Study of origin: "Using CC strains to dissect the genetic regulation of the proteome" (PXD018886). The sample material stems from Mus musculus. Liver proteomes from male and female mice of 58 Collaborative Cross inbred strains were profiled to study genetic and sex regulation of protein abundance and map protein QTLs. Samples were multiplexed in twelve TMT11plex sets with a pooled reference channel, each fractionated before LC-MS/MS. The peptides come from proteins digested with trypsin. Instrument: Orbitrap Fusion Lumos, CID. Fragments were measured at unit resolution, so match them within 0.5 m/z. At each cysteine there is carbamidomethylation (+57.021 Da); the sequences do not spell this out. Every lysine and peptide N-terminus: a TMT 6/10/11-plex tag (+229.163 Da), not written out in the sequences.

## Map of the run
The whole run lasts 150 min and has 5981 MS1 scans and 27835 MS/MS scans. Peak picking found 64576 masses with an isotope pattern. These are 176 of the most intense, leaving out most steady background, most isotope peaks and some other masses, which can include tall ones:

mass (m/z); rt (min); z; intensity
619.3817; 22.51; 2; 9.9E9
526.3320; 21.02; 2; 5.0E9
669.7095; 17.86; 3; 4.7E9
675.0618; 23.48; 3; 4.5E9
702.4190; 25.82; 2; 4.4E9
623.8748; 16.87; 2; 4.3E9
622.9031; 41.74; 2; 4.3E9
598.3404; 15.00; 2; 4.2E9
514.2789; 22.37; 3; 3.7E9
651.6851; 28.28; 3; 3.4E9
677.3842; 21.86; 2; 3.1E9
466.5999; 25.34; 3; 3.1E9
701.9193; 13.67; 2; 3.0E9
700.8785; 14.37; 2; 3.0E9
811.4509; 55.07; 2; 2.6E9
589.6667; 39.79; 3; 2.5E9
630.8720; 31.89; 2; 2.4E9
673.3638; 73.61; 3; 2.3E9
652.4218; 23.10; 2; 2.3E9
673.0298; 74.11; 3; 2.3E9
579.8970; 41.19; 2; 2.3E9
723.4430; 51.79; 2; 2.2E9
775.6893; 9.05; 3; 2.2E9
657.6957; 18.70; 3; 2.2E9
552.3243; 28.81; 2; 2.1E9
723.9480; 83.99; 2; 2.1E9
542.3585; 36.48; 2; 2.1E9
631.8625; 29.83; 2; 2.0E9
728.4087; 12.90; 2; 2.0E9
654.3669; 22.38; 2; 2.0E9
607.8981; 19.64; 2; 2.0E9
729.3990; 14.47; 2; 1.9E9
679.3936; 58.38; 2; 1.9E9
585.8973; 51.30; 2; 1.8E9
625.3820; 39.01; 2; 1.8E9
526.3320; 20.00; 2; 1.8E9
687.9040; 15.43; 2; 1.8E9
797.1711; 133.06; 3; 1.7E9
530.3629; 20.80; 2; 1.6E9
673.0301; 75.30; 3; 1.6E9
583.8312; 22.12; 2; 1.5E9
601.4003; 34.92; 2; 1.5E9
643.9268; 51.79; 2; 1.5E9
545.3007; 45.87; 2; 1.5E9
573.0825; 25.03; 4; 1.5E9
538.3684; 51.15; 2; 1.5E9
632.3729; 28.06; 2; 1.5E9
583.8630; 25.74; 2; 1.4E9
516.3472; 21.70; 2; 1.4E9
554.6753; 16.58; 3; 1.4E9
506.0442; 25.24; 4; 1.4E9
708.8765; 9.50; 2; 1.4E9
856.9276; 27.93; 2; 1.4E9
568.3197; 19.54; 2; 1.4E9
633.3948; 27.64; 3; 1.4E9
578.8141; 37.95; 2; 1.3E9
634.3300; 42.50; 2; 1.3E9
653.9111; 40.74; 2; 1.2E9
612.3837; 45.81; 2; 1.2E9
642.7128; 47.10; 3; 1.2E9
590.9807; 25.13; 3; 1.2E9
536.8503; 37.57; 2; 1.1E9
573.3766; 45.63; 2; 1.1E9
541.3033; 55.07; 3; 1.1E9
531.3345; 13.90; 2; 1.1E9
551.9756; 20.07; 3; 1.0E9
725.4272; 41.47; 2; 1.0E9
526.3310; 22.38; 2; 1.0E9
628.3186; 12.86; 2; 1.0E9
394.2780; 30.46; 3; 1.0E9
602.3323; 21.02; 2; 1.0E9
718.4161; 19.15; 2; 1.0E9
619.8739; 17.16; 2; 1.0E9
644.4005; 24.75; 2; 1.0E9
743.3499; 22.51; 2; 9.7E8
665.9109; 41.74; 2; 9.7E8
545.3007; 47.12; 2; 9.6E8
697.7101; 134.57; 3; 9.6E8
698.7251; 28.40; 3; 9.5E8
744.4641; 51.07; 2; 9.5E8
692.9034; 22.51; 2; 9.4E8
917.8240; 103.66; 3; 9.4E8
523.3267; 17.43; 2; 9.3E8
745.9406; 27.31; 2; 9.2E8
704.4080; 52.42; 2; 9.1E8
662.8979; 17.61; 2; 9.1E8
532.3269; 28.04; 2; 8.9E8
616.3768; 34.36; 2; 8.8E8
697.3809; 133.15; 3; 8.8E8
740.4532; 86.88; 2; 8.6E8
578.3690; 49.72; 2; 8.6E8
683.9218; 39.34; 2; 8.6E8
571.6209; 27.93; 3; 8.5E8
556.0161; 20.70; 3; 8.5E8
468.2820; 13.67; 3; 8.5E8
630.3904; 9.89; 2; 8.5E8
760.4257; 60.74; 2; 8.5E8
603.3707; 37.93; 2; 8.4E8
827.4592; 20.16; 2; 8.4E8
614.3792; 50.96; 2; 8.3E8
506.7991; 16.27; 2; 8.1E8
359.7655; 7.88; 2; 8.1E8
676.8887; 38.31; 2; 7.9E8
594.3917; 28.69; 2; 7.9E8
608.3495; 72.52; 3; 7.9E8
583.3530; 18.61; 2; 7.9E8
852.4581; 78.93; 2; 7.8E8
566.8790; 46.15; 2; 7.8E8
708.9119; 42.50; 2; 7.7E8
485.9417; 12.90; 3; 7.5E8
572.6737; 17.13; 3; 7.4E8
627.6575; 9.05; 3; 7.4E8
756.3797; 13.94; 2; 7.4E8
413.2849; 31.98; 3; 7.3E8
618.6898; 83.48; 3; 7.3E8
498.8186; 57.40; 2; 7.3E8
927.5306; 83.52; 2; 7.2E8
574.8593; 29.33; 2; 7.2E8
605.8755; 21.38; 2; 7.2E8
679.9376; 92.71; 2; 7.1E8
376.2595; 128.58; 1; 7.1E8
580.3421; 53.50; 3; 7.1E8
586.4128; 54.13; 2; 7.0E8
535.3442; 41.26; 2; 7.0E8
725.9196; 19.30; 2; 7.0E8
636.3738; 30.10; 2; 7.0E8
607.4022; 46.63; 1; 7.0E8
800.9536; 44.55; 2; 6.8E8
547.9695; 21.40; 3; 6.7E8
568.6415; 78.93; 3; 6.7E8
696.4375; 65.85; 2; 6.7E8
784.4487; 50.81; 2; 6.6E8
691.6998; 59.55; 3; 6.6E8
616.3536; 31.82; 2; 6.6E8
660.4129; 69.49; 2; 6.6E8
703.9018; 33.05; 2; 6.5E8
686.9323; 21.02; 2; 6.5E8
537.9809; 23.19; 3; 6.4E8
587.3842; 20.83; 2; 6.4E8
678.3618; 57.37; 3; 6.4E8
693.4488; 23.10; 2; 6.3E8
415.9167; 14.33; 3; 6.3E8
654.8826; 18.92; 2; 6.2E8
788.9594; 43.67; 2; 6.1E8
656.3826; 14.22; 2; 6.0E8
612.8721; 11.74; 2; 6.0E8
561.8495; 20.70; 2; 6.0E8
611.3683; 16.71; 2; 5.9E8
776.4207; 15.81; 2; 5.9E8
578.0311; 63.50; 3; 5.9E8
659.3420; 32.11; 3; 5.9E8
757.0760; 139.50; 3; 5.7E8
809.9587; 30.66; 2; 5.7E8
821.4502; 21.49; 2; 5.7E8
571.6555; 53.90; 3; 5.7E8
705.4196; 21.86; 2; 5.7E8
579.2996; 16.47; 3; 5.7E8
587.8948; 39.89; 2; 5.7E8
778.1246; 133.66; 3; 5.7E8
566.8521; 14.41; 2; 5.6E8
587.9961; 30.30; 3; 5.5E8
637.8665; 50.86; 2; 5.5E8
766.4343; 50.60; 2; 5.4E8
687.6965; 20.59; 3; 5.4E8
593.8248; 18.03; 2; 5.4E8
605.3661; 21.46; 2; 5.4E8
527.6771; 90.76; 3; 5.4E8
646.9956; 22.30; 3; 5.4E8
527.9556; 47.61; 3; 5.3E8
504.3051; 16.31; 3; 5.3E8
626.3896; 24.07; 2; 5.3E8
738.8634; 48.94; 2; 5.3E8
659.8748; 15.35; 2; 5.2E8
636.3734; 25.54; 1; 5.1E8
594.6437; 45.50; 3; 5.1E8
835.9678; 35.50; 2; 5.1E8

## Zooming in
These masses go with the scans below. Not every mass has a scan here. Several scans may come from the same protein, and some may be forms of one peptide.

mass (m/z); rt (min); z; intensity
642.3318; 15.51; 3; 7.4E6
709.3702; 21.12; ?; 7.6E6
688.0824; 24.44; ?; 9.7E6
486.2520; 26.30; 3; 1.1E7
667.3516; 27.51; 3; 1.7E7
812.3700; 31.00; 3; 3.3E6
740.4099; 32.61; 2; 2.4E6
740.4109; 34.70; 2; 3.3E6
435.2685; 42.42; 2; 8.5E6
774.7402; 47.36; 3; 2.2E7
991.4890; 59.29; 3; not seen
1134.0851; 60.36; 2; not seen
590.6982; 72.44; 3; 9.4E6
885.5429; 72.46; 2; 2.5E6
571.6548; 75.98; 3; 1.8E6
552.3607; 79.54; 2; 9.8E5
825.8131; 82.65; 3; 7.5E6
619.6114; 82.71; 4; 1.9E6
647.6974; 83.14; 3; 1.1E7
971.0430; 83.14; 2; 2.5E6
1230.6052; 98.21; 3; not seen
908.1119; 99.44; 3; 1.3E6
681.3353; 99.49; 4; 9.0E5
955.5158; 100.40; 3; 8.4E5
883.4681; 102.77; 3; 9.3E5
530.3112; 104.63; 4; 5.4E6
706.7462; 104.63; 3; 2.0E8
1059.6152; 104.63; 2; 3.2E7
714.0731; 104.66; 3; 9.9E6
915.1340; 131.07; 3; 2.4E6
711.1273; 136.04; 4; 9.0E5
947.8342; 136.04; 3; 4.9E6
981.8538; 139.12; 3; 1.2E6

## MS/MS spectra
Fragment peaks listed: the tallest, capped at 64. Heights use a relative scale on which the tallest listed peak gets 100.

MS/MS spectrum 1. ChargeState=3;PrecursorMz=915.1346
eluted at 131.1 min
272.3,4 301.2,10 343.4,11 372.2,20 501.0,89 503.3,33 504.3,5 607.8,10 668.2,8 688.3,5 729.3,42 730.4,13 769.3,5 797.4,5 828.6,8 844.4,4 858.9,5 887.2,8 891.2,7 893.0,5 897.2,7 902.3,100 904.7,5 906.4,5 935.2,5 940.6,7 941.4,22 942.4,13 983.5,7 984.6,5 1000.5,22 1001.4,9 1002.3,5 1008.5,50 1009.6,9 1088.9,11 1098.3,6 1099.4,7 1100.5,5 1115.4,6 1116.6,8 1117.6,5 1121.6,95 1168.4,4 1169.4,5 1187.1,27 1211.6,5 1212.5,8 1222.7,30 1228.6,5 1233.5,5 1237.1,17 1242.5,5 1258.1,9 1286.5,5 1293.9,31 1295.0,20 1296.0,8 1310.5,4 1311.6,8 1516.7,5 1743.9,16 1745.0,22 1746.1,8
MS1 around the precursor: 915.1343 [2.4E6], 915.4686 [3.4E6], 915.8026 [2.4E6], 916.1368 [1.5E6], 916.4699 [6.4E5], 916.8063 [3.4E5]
Fragment assignments:
272.3  y2 +PR
343.4  y5++ +AWR
1000.5  y7 +WE
501.0  y7++
1115.4  y8 +D
1228.6  y9 +I
828.6  y14++
902.3  y15++ +F
1008.5  y17++ +PD
1187.1  y20++ +MPE
301.2  b1 +A
372.2  b2 +A
503.3  b3 +M
729.3  b5 +PE
941.4  b7 +PD
1743.9  b15
1237.1  b20++
797.4  y6-NH3
983.5  y7-NH3
1211.6  y9-NH3
893.0  y15-H2O++
504.3  b3 iso1
730.4  b5 iso1
942.4  b7 iso1
984.6  y7-NH3 iso1
1001.4  y7 iso1
Candidates: {"AAMPEPDFSGLAVIDWEAWRPR": 0.99}
Source protein: Hyaluronidase-1 (Hyal1, Q91ZJ9)

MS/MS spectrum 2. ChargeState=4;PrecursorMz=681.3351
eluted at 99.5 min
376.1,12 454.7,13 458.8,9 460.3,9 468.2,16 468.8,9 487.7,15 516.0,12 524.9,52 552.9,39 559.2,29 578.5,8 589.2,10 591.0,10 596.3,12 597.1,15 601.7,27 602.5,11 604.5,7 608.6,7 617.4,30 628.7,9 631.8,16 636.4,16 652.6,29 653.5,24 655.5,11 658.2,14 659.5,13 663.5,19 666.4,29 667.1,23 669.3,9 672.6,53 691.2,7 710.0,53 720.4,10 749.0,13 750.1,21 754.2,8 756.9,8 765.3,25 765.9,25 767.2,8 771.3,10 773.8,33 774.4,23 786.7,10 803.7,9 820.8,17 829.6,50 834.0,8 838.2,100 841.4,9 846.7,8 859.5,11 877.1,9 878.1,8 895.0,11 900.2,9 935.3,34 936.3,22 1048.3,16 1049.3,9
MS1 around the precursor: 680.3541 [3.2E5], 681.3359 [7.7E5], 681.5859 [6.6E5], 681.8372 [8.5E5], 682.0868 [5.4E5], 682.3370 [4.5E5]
Fragment assignments:
376.1  y1 +K
666.4  y9++
710.0  y10++ +S
773.8  y11++ +Q
838.2  y12++ +Q
935.3  b5
524.9  b6++ +L
936.3  b5 iso1
Candidates: {"EFENWLQQSENELDSMHK": 0.99}
Source protein: Microtubule-actin cross-linking factor 1, isoforms 1/2/3/4 (Macf1, Q9QXZ0)

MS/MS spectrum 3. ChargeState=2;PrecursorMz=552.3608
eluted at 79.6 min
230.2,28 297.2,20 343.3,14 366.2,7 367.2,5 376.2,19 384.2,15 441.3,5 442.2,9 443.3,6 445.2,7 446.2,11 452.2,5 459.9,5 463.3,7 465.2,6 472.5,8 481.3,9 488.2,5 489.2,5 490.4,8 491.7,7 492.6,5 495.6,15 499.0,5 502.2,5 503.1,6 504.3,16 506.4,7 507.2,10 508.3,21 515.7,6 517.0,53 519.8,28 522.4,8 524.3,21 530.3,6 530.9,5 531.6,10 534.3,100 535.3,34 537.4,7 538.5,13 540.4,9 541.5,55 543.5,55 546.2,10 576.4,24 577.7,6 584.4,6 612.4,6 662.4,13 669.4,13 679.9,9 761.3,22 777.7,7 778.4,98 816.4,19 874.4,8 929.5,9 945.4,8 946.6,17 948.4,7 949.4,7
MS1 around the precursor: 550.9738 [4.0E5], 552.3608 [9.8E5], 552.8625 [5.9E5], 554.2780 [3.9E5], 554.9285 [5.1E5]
Fragment assignments:
662.4  y6
761.3  y7 +V
343.3  b1 +I
442.2  b2 +V
612.4  b4 +GL
669.4  b5 +G
816.4  b6 +F
929.5  b7 +L
481.3  b3-H2O
584.4  a4
543.5  prec-H2O++
Candidates: {"IVGLGFLR": 0.85}
Source protein: Lysosomal cholesterol signaling protein (Gpr155, A2AWR3)

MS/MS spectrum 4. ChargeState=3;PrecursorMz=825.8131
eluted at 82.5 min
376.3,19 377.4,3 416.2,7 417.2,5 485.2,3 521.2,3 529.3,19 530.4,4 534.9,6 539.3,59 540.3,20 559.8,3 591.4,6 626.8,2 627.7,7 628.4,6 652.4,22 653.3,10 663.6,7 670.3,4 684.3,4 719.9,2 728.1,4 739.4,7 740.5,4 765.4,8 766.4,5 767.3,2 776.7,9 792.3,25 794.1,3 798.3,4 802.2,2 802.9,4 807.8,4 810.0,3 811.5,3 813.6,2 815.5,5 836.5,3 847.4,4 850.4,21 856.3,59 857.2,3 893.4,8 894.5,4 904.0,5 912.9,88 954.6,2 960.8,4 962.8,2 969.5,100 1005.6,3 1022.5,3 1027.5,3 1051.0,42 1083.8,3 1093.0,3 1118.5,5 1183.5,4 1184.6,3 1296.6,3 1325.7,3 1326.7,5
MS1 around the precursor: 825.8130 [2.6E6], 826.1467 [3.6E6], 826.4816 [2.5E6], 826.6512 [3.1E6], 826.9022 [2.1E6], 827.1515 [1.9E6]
Fragment assignments:
376.3  y1 +K
539.3  y2 +Y
652.4  y3 +L
765.4  y4 +L
836.5  y5 +A
893.4  y6 +G
1022.5  y7 +E
416.2  b2 +SV
529.3  b3 +L
739.4  b5 +PI
954.6  b7 +SQ
1183.5  b9 +TQ
1325.7  b11 +AA
792.3  b13++ +QE
856.3  b15++ +GA
912.9  b16++ +L
969.5  b17++ +L
1051.0  b18++ +Y
377.4  y1 iso1
530.4  b3 iso1
540.3  y2 iso1
653.3  y3 iso1
740.5  b5 iso1
766.4  y4 iso1
894.5  y6 iso1
1184.6  b9 iso1
Candidates: {"SVLPISQTQAAQEGALLYK": 0.99}
Source protein: Protein 4.2 (Epb42, P49222)

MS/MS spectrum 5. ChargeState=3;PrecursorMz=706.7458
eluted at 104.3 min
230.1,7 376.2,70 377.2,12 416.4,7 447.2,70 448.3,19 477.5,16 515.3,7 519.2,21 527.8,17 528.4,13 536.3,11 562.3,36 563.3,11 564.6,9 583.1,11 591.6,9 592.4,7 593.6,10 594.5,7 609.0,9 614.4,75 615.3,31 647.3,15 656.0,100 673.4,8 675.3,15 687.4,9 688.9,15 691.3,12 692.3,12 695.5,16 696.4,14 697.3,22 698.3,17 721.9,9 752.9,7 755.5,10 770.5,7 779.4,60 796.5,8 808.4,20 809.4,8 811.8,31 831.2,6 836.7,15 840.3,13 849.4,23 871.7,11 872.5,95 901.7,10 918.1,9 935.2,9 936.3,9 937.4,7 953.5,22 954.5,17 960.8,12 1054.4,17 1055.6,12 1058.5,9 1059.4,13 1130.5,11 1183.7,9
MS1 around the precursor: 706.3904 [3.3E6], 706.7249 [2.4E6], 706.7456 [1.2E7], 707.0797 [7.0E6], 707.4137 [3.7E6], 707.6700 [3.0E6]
Fragment assignments:
376.2  y1 +K
447.2  y2 +A
562.3  y3 +D
808.4  y5 +VF
752.9  y11++
515.3  b3 +ALT
614.4  b4 +V
840.3  b6 +PE
953.5  b7 +L
477.5  b7++
1054.4  b8 +T
527.8  b8++
656.0  b10++ +QQ
779.4  b12++ +VF
836.7  b13++ +D
691.3  y4-H2O
695.5  y10-H2O++
377.2  y1 iso1
448.3  y2 iso1
563.3  y3 iso1
615.3  b4 iso1
809.4  y5 iso1
954.5  b7 iso1
1055.6  b8 iso1
Candidates: {"ALTVPELTQQVFDAK": 0.99}
Source protein: Tubulin beta-5 chain (Tubb5, P99024)

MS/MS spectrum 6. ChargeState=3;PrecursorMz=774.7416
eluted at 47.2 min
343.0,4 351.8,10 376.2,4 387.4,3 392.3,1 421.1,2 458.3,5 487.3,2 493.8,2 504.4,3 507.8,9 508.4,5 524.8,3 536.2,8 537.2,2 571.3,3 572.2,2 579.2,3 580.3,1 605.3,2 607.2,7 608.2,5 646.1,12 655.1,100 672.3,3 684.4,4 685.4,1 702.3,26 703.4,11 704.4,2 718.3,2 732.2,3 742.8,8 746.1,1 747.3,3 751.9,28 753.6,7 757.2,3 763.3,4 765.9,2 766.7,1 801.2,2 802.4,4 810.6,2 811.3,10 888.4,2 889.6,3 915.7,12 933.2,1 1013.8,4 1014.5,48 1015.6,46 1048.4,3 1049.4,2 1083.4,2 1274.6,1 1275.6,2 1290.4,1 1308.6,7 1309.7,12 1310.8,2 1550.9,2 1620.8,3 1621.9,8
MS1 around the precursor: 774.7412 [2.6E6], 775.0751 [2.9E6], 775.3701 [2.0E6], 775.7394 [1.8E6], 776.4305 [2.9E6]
Fragment assignments:
376.2  y1 +K
504.4  y2 +Q
605.3  y3 +T
702.3  y4 +P
351.8  y4++
387.4  y5++ +A
888.4  y6 +D
1048.4  y7 +C
524.8  y7++
1308.6  y9 +PY
655.1  y9++
458.3  b2 +DL
571.3  b3 +L
672.3  b4 +T
1014.5  b7 +ENV
507.8  b7++
1274.6  b9 +PY
1620.8  b12 +CDA
811.3  b12++
684.4  y4-H2O
646.1  y9-H2O++
572.2  b3 iso1
685.4  y4-H2O iso1
703.4  y4 iso1
1049.4  y7 iso1
Candidates: {"DLLTENVPYCDAPTQK": 0.99}
Source protein: Complex III assembly factor LYRM7 (Lyrm7, Q9DA03)

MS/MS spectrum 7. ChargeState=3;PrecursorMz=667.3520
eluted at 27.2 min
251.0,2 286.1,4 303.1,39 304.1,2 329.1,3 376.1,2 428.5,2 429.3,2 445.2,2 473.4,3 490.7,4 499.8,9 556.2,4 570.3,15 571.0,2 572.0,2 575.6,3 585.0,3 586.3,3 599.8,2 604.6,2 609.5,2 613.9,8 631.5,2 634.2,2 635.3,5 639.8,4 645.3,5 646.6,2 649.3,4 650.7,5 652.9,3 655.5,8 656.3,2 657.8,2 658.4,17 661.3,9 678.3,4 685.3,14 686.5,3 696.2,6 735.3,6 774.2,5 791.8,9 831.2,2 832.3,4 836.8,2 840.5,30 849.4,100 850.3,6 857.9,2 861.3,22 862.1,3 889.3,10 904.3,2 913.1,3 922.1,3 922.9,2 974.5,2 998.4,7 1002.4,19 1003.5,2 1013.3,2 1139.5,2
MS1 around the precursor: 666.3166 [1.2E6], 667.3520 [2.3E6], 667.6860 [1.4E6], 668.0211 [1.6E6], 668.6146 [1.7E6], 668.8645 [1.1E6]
Fragment assignments:
303.1  y2 +QR
645.3  y5 +NLD
774.2  y6 +E
861.3  y7 +S
998.4  y8 +H
499.8  y8++
658.4  y11++ +FGL
329.1  b1 +V
685.3  b4 +VQE
832.3  b5 +F
889.3  b6 +G
1002.4  b7 +L
1139.5  b8 +H
570.3  b8++
613.9  b9++ +S
678.3  b10++ +E
735.3  b11++ +N
791.8  b12++ +L
849.4  b13++ +D
286.1  y2-NH3
575.6  y10-H2O++
649.3  y11-H2O++
840.5  b13-H2O++
661.3  prec-H2O+++
686.5  b4 iso1
862.1  y7 iso1
1003.5  b7 iso1
Candidates: {"VVQEFGLHSENLDQR": 0.99}
Source protein: Terminal uridylyltransferase 7 (Tut7, Q5BLK4)

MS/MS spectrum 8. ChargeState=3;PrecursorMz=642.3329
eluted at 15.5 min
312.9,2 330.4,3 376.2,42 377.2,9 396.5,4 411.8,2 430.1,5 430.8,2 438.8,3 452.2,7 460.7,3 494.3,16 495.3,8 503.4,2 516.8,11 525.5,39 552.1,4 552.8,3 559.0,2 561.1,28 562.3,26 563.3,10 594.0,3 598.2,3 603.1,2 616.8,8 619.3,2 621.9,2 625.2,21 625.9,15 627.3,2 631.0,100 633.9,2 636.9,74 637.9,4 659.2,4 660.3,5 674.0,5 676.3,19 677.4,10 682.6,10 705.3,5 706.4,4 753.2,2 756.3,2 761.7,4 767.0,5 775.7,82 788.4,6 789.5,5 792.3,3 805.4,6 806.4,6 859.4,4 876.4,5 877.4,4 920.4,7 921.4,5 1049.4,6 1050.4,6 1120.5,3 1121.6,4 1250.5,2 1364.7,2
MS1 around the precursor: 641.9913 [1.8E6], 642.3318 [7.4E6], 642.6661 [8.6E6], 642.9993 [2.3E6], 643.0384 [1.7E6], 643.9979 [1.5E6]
Fragment assignments:
376.2  y1 +K
562.3  y2 +W
676.3  y3 +N
805.4  y4 +E
876.4  y5 +A
438.8  y5++
494.3  b2 +TY
705.3  b4 +PN
792.3  b5 +S
920.4  b6 +Q
460.7  b6++
1049.4  b7 +E
525.5  b7++
1120.5  b8 +A
561.1  b8++
625.2  b9++ +E
682.6  b10++ +N
775.7  b11++ +W
788.4  y4-NH3
859.4  y5-NH3
377.2  y1 iso1
563.3  y2 iso1
877.4  y5 iso1
Candidates: {"TYPNSQEAENWK": 0.99}
Source protein: Microtubule-actin cross-linking factor 1, isoforms 1/2/3/4 (Macf1, Q9QXZ0)

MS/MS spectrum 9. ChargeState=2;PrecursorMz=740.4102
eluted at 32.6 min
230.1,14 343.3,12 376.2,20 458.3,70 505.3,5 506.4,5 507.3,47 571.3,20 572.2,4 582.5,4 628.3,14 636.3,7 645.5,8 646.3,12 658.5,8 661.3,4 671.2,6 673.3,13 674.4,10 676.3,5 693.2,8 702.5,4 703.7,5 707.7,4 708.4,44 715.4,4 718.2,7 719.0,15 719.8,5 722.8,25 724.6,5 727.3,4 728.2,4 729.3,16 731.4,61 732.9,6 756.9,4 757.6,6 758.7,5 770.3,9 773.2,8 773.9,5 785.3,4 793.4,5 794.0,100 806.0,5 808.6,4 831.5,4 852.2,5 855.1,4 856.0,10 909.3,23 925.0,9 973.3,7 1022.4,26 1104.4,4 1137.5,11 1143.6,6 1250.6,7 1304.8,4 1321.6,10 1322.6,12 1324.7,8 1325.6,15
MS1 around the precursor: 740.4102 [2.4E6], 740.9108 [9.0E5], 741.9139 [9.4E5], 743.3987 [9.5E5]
Fragment assignments:
376.2  y1 +K
507.3  y2 +M
636.3  y3 +E
909.3  y6 +GN(+0.98)T
1022.4  y7 +I
1137.5  y8 +D
343.3  b1 +L
458.3  b2 +D
571.3  b3 +I
628.3  b4 +G
973.3  b7 +N(+0.98)TE
1104.4  b8 +M
715.4  a5
731.4  prec-H2O++
572.2  b3 iso1
Candidates: {"LDIGN(+0.98)TEMK": 0.95}
Source protein: B-cell receptor-associated protein 31 (Bcap31, Q61335)

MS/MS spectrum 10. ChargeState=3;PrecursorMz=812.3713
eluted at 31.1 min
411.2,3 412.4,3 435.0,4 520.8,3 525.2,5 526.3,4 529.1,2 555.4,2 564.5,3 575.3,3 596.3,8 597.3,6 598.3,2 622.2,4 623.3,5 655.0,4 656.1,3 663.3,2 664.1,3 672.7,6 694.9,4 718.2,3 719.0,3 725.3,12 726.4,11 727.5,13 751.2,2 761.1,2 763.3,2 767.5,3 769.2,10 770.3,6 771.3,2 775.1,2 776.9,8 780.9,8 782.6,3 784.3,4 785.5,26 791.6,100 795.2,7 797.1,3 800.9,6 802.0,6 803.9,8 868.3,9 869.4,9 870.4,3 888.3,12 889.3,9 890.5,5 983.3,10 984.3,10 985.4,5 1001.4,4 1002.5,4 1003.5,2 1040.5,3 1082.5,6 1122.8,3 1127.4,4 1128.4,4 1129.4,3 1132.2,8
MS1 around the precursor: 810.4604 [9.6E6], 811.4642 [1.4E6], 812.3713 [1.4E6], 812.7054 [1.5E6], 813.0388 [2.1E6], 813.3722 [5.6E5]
Fragment assignments:
411.2  y3 +HVR
525.2  y4 +N
596.3  y5 +A
725.3  y6 +E
888.3  y7 +Y
1001.4  y8 +L
784.3  y13++
622.2  b3 +DYN
769.2  b4 +F
868.3  b5 +V
983.3  b6 +N(+0.98)
1040.5  b7 +G
1127.4  b8 +S
770.3  b4 iso1
Candidates: {"DYNFVN(+0.98)GSCM(+15.99)LYEANHVR": 0.75, "DYN(+0.98)FVNGSCM(+15.99)LYEANHVR": 0.15}
The peaks do not settle the modification site.
Source protein: Trans-1,2-dihydrobenzene-1,2-diol dehydrogenase (Dhdh, Q9DBB8)

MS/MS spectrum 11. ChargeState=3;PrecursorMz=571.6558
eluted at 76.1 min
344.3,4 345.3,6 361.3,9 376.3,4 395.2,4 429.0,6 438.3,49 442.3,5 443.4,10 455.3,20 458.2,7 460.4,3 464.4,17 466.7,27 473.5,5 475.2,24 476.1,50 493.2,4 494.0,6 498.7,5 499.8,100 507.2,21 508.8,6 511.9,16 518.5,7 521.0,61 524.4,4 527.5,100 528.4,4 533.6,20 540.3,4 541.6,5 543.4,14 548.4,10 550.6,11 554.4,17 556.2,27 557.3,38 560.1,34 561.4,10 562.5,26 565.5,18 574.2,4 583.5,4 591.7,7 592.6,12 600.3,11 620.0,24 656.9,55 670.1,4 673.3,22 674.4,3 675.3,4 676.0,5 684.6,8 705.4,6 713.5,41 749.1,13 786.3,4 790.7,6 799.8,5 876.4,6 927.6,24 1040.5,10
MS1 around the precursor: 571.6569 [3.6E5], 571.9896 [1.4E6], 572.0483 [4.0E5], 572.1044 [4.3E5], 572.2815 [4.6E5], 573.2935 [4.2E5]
Fragment assignments:
361.3  y3 +GER
475.2  y4 +N
574.2  y5 +V
673.3  y6 +V
786.3  y7 +L
508.8  y9++ +TE
557.3  y10++ +P
592.6  y11++ +A
600.3  b3 +LWA
927.6  b6 +PTE
464.4  b6++
1040.5  b7 +L
521.0  b7++
620.0  b9++ +VV
705.4  b11++ +NG
556.2  y5-H2O
548.4  y10-H2O++
455.3  b6-H2O++
511.9  b7-H2O++
561.4  b8-H2O++
674.4  y6 iso1
Candidates: {"LWAPTELVVNGER": 0.99}
Source protein: Trans-1,2-dihydrobenzene-1,2-diol dehydrogenase (Dhdh, Q9DBB8)

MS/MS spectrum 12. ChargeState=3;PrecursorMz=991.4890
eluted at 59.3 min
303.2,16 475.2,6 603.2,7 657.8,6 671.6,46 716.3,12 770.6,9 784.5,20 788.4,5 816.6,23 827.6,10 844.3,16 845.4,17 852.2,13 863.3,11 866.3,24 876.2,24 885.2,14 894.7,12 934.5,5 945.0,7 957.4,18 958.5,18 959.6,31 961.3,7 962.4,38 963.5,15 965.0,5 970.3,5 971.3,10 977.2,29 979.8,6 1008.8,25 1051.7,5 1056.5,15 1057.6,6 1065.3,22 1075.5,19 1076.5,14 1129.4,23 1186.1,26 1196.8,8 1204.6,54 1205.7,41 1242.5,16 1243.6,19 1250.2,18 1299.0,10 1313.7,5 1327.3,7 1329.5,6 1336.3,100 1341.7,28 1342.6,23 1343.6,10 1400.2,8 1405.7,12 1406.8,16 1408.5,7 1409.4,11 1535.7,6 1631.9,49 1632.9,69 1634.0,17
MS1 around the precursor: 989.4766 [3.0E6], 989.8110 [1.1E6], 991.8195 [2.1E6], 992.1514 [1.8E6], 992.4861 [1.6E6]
Fragment assignments:
303.2  y2 +QR
475.2  y4 +GD
603.2  y5 +Q
716.3  y6 +L
844.3  y7 +Q
957.4  y8 +I
1056.5  y9 +V
1242.5  y11 +GE
1405.7  y12 +Y
1631.9  y14 +PE
816.6  y14++
885.2  y15++ +H
1299.0  y23++
863.3  b6
962.4  b7 +V
1075.5  b8 +I
1204.6  b9 +E
1341.7  b10 +H
671.6  b10++
784.5  b12++ +PE
894.7  b14++ +YG
1008.8  b16++ +EV
1065.3  b17++ +I
1129.4  b18++ +Q
845.4  b6-H2O
934.5  a7
1313.7  a10
866.3  y23+++ or b13++
963.5  b7 iso1
1076.5  b8 iso1
1205.7  b9 iso1
1342.6  b10 iso1
Candidates: {"FACN(-17.03)GTVIEHPEYGEVIQLQGDQR": 0.70}
Source protein: Eukaryotic translation initiation factor 1b (Eif1b, Q9CXU9) (or a close relative), if the peptide is right

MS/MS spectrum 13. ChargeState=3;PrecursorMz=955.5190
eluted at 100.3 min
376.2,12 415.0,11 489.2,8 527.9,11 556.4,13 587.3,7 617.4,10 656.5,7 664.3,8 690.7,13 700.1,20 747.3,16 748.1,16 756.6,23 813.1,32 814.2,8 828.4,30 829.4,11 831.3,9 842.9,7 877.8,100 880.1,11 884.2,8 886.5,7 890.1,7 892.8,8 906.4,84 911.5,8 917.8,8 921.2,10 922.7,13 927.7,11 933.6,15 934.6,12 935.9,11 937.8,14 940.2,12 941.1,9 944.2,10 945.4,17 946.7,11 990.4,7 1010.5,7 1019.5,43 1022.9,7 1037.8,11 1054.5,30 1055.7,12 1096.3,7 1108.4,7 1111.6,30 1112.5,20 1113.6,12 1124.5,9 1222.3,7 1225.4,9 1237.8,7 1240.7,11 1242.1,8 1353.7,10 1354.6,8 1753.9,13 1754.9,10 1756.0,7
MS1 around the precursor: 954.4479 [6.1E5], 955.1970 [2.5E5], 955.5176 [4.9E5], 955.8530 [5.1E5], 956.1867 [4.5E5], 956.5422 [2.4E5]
Fragment assignments:
376.2  y1 +K
489.2  y2 +L
617.4  y3 +Q
828.4  y5 +PN
415.0  y5++
1054.5  y7 +PE
527.9  y7++
1111.6  y8 +G
556.4  y8++
1240.7  y9 +E
1353.7  y10 +L
664.3  b3 +YRD
656.5  b10++
700.1  b11++ +S
756.6  b12++ +I
813.1  b13++ +L
1753.9  b14 +E
877.8  b14++
906.4  b15++ +G
1124.5  b19++
690.7  b11-H2O++
747.3  b12-H2O++
945.4  b16-H2O++
1019.5  b17++ or b7-NH3
829.4  y5 iso1
1055.7  y7 iso1
1112.5  y8 iso1
1354.6  y10 iso1
1754.9  b14 iso1
Candidates: {"YRDAAVMAFGSILEGPEPNQLK": 0.99}
Source protein: Importin subunit beta-1 (Kpnb1, P70168)

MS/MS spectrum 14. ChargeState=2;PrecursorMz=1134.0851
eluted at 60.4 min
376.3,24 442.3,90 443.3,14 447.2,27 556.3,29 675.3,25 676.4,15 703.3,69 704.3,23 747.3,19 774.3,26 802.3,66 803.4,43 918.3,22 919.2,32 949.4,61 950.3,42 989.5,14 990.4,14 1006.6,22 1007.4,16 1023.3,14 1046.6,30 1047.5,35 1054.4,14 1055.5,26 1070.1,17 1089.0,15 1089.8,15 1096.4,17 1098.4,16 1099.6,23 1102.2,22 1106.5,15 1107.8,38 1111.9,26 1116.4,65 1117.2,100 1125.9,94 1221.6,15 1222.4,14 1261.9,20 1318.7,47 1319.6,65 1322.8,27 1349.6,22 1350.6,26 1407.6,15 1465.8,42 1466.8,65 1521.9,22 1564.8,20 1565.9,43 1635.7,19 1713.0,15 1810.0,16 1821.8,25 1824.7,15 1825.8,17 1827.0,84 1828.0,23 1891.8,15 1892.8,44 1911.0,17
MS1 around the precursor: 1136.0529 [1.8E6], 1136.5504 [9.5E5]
Fragment assignments:
376.3  y1 +K
447.2  y2 +A
747.3  y4 +NW
918.3  y6 +GN
1046.6  y8 +GA
1318.7  y11 +GQS
1465.8  y12 +F
1564.8  y13 +V
442.3  b2 +PD
556.3  b3 +N
703.3  b4 +F
802.3  b5 +V
949.4  b6 +F
1006.6  b7 +G
1221.6  b9 +QS
1349.6  b11 +GA
1891.8  b16
675.3  a4
1106.5  a8
989.5  y7 or b7-NH3
443.3  b2 iso1
704.3  b4 iso1
803.4  b5 iso1
950.3  b6 iso1
1222.4  b9 iso1
Candidates: {"PDNFVFGQSGAGNNWAK": 0.99}
Source protein: Tubulin beta-5 chain (Tubb5, P99024) (or a close relative)

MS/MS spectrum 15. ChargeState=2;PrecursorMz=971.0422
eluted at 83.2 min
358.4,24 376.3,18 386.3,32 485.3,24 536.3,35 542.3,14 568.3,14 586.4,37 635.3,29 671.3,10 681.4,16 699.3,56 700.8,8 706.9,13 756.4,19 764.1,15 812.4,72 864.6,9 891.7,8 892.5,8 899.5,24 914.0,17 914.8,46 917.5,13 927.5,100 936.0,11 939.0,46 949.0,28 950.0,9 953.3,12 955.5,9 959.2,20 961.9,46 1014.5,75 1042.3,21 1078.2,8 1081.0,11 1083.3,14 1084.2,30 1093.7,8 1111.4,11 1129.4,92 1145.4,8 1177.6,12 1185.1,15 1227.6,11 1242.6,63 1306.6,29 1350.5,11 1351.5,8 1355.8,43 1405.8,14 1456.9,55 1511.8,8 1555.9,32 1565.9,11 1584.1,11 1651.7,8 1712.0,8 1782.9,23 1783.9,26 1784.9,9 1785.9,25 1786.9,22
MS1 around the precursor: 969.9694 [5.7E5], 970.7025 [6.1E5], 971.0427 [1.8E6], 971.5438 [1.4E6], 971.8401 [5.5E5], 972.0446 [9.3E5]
Fragment assignments:
376.3  y1 +K
536.3  y2 +C
635.3  y3 +V
927.5  y5 +YE
1042.3  y6 +D
1129.4  y7 +S
1242.6  y8 +L
1355.8  y9 +L
1456.9  y10 +T
1555.9  y11 +V
386.3  b2 +GV
485.3  b3 +V
586.4  b4 +T
699.3  b5 +L
812.4  b6 +L
899.5  b7 +S
1014.5  b8 +D
1177.6  b9 +Y
1306.6  b10 +E
1405.8  b11 +V
1565.9  b12 +C
568.3  b4-H2O
681.4  b5-H2O
358.4  a2 or y1-H2O
961.9  prec-H2O++
Candidates: {"GVVTLLSDYEVCK": 0.99}
Source protein: mRNA turnover protein 4 homolog (Mrto4, Q9D0I8)

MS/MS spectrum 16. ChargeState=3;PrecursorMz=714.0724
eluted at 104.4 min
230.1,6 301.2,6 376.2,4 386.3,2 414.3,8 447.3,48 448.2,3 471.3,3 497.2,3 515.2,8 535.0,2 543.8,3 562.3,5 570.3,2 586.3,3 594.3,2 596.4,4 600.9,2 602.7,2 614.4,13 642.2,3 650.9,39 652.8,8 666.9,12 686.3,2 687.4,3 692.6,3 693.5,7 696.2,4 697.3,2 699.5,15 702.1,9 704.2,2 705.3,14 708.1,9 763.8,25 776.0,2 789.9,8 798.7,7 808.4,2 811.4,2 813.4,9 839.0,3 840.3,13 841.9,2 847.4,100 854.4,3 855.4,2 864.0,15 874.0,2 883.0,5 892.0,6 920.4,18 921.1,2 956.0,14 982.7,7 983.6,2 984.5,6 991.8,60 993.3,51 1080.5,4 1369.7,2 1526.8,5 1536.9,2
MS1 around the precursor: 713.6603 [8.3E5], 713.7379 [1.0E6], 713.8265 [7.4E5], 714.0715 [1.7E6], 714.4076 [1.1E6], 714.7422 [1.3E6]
Fragment assignments: -
Candidates: none found

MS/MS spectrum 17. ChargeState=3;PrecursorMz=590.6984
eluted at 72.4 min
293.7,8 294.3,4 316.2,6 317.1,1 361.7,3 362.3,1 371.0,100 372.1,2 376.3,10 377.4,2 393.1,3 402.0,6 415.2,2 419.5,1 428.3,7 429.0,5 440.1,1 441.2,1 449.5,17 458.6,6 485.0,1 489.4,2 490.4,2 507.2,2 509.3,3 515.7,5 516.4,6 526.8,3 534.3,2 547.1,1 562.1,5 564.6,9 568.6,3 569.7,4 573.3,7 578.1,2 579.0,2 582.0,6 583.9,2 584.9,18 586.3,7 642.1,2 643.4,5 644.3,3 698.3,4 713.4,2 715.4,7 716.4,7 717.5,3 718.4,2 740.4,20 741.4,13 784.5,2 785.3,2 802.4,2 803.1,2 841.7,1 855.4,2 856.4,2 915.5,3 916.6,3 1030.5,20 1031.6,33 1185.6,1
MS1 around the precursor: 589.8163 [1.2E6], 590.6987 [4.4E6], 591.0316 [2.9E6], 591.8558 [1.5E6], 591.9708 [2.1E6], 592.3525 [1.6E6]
Fragment assignments:
376.3  y1 +K
586.3  y3 +PL
293.7  y3++
643.4  y4 +G
740.4  y5 +P
371.0  y5++
855.4  y6 +D
428.3  y6++
715.4  b5
802.4  b6 +S
915.5  b7 +L
1030.5  b8 +D
515.7  b8++
564.6  b9++ +P
449.5  b7-H2O++
584.9  prec-H2O+++
377.4  y1 iso1
Candidates: {"ATLTVSLDPGPLK": 0.99}
Source protein: mRNA turnover protein 4 homolog (Mrto4, Q9D0I8)

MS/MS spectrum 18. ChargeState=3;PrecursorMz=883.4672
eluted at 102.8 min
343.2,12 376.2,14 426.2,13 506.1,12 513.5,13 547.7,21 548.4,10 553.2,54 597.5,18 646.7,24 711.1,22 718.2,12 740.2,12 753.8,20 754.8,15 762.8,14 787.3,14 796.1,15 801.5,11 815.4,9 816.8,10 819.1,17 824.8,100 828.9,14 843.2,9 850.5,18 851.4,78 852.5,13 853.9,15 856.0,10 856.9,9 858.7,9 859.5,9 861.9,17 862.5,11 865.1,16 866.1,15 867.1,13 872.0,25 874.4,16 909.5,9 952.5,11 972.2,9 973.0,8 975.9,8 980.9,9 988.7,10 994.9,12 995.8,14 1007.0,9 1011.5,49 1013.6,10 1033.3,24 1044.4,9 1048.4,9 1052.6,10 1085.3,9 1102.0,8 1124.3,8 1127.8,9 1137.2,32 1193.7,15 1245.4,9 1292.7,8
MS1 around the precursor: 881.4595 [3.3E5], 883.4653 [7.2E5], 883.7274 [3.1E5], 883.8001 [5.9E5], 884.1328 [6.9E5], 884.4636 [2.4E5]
Fragment assignments:
376.2  y1 +K
851.4  y5
426.2  y5++
1011.5  y6 +C
1048.4  y16++
343.2  b1 +I
553.2  b3 +PI
909.5  b6 +PCV
1193.7  b9 +NAV
597.5  b9++
1137.2  b18++
852.5  y5 iso1
Candidates: {"IPIPCVNAVDSELCPTNYK": 0.99}
Source protein: Histone-lysine N-methyltransferase EHMT1 (Ehmt1, Q5DW34)

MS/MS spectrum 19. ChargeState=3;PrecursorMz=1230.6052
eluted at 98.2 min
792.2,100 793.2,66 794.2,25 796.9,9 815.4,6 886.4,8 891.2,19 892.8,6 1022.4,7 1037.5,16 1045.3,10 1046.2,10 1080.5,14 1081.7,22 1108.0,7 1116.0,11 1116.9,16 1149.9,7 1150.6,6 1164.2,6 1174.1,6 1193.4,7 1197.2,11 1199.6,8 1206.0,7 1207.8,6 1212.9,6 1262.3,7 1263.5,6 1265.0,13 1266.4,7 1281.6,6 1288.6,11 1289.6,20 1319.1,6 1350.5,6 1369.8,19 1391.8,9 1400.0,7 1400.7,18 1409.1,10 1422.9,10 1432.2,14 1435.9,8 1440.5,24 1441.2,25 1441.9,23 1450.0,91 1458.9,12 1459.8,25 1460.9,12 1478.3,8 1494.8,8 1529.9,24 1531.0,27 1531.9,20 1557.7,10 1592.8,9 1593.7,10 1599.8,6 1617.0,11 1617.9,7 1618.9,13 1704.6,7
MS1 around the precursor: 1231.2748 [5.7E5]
Fragment assignments:
792.2  y6
891.2  y7 +V
1704.6  y15
1080.5  y20++
1116.0  y21++ +A
815.4  b6
1288.6  b10
1458.9  b12 +GL
1529.9  b13 +A
1617.0  b14 +S
1599.8  b14-NH3
1262.3  b24-H2O++
1440.5  b27-H2O++
793.2  y6 iso1
1531.0  b13 iso1
1617.9  b14 iso1
Candidates: {"GILSSQTENEGLASGPDVLGTDGLQEVPLCSCR isolated at M+1": 0.60, "GILSSQTENEGLASGPDVLGTDGLQ(+0.98)EVPLCSCR": 0.15, "GILSSQTEN(+0.98)EGLASGPDVLGTDGLQEVPLCSCR": 0.10}
Source protein: Histone-lysine N-methyltransferase EHMT1 (Ehmt1, Q5DW34)

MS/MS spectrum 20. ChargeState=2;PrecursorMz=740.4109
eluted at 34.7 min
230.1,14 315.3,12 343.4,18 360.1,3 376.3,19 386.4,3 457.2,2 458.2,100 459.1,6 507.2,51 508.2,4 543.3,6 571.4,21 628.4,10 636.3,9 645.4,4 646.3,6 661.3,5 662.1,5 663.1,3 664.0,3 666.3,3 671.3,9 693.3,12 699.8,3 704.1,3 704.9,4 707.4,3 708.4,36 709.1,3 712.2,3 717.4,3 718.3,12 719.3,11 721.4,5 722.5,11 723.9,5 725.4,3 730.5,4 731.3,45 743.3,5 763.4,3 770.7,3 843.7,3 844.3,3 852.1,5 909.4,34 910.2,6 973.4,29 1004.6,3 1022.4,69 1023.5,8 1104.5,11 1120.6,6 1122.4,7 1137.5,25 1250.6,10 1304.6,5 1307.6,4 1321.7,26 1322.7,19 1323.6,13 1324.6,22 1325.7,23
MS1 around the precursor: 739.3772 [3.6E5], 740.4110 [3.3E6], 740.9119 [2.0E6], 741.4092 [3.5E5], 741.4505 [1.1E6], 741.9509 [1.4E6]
The same precursor as scan 9, but 2 min later. Shared peaks include that scan's b7, b8, y1, y2, y3, y6, y7 and y8.
Fragment assignments:
376.3  y1 +K
507.2  y2 +M
636.3  y3 +E
909.4  y6 +GN(+0.98)T
1022.4  y7 +I
1137.5  y8 +D
343.4  b1 +L
458.2  b2 +D
571.4  b3 +I
628.4  b4 +G
743.3  b5 +N(+0.98)
844.3  b6 +T
973.4  b7 +E
1104.5  b8 +M
1004.6  y7-H2O
725.4  b5-H2O
315.3  a1
543.3  a3
731.3  prec-H2O++
459.1  b2 iso1
508.2  y2 iso1
910.2  y6 iso1
1023.5  y7 iso1
Candidates: {"LDIGN(+0.98)TEMK": 0.99}
Source protein: B-cell receptor-associated protein 31 (Bcap31, Q61335)

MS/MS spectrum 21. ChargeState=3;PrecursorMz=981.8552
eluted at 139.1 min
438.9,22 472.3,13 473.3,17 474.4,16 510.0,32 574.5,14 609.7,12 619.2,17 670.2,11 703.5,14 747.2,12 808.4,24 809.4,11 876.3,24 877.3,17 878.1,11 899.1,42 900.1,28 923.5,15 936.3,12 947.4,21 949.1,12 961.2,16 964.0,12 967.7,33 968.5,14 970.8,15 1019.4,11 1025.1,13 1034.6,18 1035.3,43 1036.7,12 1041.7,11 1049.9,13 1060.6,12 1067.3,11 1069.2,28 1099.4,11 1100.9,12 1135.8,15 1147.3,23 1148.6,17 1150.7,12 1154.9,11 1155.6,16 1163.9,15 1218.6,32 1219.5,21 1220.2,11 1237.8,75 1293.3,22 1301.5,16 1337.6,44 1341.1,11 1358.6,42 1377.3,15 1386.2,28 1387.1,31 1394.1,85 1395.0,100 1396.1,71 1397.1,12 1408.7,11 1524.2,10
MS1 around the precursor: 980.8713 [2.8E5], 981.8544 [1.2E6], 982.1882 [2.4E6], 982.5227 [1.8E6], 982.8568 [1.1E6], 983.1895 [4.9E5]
Fragment assignments:
1337.6  y12
1408.7  y13 +A
899.1  y16++ +AWM
1034.6  y19++ +AAE
1099.4  y20++ +E
472.3  b2 +NQ
619.2  b3 +F
747.2  b4 +Q
876.3  b5 +E
947.4  b6 +A
1147.3  b8 +AE
1218.6  b9 +A
808.4  y7-NH3
809.4  y7-NH3 iso1
877.3  b5 iso1
1219.5  b9 iso1
Candidates: {"NQFQEAAEAWMAGTLQLGQVLRPR": 0.90}
Source protein: Hyaluronidase-1 (Hyal1, Q91ZJ9)

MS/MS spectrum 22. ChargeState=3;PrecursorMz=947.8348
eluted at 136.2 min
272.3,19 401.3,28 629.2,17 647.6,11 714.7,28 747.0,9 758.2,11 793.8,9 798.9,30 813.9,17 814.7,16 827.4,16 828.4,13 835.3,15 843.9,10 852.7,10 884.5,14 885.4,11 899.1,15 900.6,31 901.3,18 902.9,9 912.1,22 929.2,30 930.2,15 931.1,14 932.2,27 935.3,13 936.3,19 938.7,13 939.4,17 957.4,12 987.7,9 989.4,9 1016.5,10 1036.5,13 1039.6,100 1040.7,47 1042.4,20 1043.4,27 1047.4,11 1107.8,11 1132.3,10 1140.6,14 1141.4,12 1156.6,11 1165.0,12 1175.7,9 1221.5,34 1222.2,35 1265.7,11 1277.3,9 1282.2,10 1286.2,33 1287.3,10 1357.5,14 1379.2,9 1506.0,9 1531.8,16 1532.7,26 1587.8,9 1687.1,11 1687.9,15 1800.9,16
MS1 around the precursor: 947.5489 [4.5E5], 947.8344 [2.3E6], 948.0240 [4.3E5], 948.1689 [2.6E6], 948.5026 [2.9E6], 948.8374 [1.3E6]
Fragment assignments:
272.3  y2 +PR
401.3  y3 +E
629.2  y5 +DL
929.2  y8 +DGQ
1042.4  y9 +L
827.4  b6
1039.6  b8 +LV
1140.6  b9 +T
714.7  b12++ +SEA
1587.8  b13 +C
843.9  b14++ +V
900.6  b15++ +L
957.4  b16++ +L
1043.4  b18++ +DG
1165.0  b20++ +QD
1221.5  b21++ +L
1286.2  b22++ +E
798.9  y14-H2O++
930.2  y8 iso1
1040.7  b8 iso1
Candidates: {"AGQDLLLVTSEACVLLDGQDLEPR": 0.99}
Source protein: Protein FAM234A (Fam234a, Q8C0Z1)

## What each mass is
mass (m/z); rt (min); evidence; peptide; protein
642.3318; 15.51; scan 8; TYPNSQEAENWK; Macf1
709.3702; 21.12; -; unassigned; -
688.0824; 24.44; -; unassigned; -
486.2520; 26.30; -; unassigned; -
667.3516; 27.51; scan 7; VVQEFGLHSENLDQR; Tut7
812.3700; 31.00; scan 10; DYNFVN(+0.98)GSCM(+15.99)LYEANHVR (site uncertain); Dhdh
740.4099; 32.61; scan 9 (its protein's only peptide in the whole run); LDIGN(+0.98)TEMK; Bcap31 (rests on one peptide)
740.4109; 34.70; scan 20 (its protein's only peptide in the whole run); LDIGN(+0.98)TEMK; Bcap31 (rests on one peptide)
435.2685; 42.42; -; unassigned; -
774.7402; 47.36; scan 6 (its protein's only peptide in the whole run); DLLTENVPYCDAPTQK; Lyrm7 (rests on one peptide)
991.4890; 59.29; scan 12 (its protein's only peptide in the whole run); FACN(-17.03)GTVIEHPEYGEVIQLQGDQR (uncertain); Eif1b (or a close relative), if the peptide is right (rests on one peptide)
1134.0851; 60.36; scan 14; PDNFVFGQSGAGNNWAK; Tubb5 (or a close relative)
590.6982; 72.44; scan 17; ATLTVSLDPGPLK; Mrto4
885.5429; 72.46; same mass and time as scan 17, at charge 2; ATLTVSLDPGPLK; Mrto4
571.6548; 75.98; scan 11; LWAPTELVVNGER; Dhdh
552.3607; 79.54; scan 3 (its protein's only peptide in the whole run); IVGLGFLR; Gpr155 (rests on one peptide)
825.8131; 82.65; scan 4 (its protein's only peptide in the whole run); SVLPISQTQAAQEGALLYK; Epb42 (rests on one peptide)
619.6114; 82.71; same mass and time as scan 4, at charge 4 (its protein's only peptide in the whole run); SVLPISQTQAAQEGALLYK; Epb42 (rests on one peptide)
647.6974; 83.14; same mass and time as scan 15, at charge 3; GVVTLLSDYEVCK; Mrto4
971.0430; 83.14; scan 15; GVVTLLSDYEVCK; Mrto4
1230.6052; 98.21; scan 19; GILSSQTENEGLASGPDVLGTDGLQEVPLCSCR isolated at M+1 (modification uncertain); Ehmt1
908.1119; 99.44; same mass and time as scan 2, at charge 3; EFENWLQQSENELDSMHK; Macf1
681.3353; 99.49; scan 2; EFENWLQQSENELDSMHK; Macf1
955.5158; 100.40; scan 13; YRDAAVMAFGSILEGPEPNQLK; Kpnb1
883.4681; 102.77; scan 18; IPIPCVNAVDSELCPTNYK; Ehmt1
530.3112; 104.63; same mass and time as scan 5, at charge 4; ALTVPELTQQVFDAK; Tubb5
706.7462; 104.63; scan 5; ALTVPELTQQVFDAK; Tubb5
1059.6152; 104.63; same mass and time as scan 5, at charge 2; ALTVPELTQQVFDAK; Tubb5
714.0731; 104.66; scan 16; unassigned; -
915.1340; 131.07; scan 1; AAMPEPDFSGLAVIDWEAWRPR; Hyal1
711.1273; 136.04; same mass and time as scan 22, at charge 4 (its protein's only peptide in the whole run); AGQDLLLVTSEACVLLDGQDLEPR; Fam234a (rests on one peptide)
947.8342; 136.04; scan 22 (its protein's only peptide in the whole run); AGQDLLLVTSEACVLLDGQDLEPR; Fam234a (rests on one peptide)
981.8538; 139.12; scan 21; NQFQEAAEAWMAGTLQLGQVLRPR; Hyal1

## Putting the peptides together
- Scans 1 and 21: 2 peptides of Hyaluronidase-1 (Hyal1, Q91ZJ9). These scans cover residues 143-164 and 201-224 of its 462 residues.
- Scans 2 and 8: 2 peptides of Microtubule-actin cross-linking factor 1, isoforms 1/2/3/4 (Macf1, Q9QXZ0). These scans cover residues 3855-3872 and 4499-4510 of its 7354 residues.
- Scans 5 and 14: 2 peptides of Tubulin beta-5 chain (Tubb5, P99024). These scans cover residues 87-103 and 283-297 of its 444 residues. 1 of the peptides could also come from a close relative.
- Scans 10 and 11: 2 peptides of Trans-1,2-dihydrobenzene-1,2-diol dehydrogenase (Dhdh, Q9DBB8). These scans cover residues 252-264 and 275-292 of its 333 residues.
- Scans 15 and 17: 2 peptides of mRNA turnover protein 4 homolog (Mrto4, Q9D0I8). These scans cover residues 131-143 and 165-177 of its 239 residues.
- Scans 18 and 19: 2 peptides of Histone-lysine N-methyltransferase EHMT1 (Ehmt1, Q5DW34). These scans cover residues 491-523 and 1019-1037 of its 1296 residues.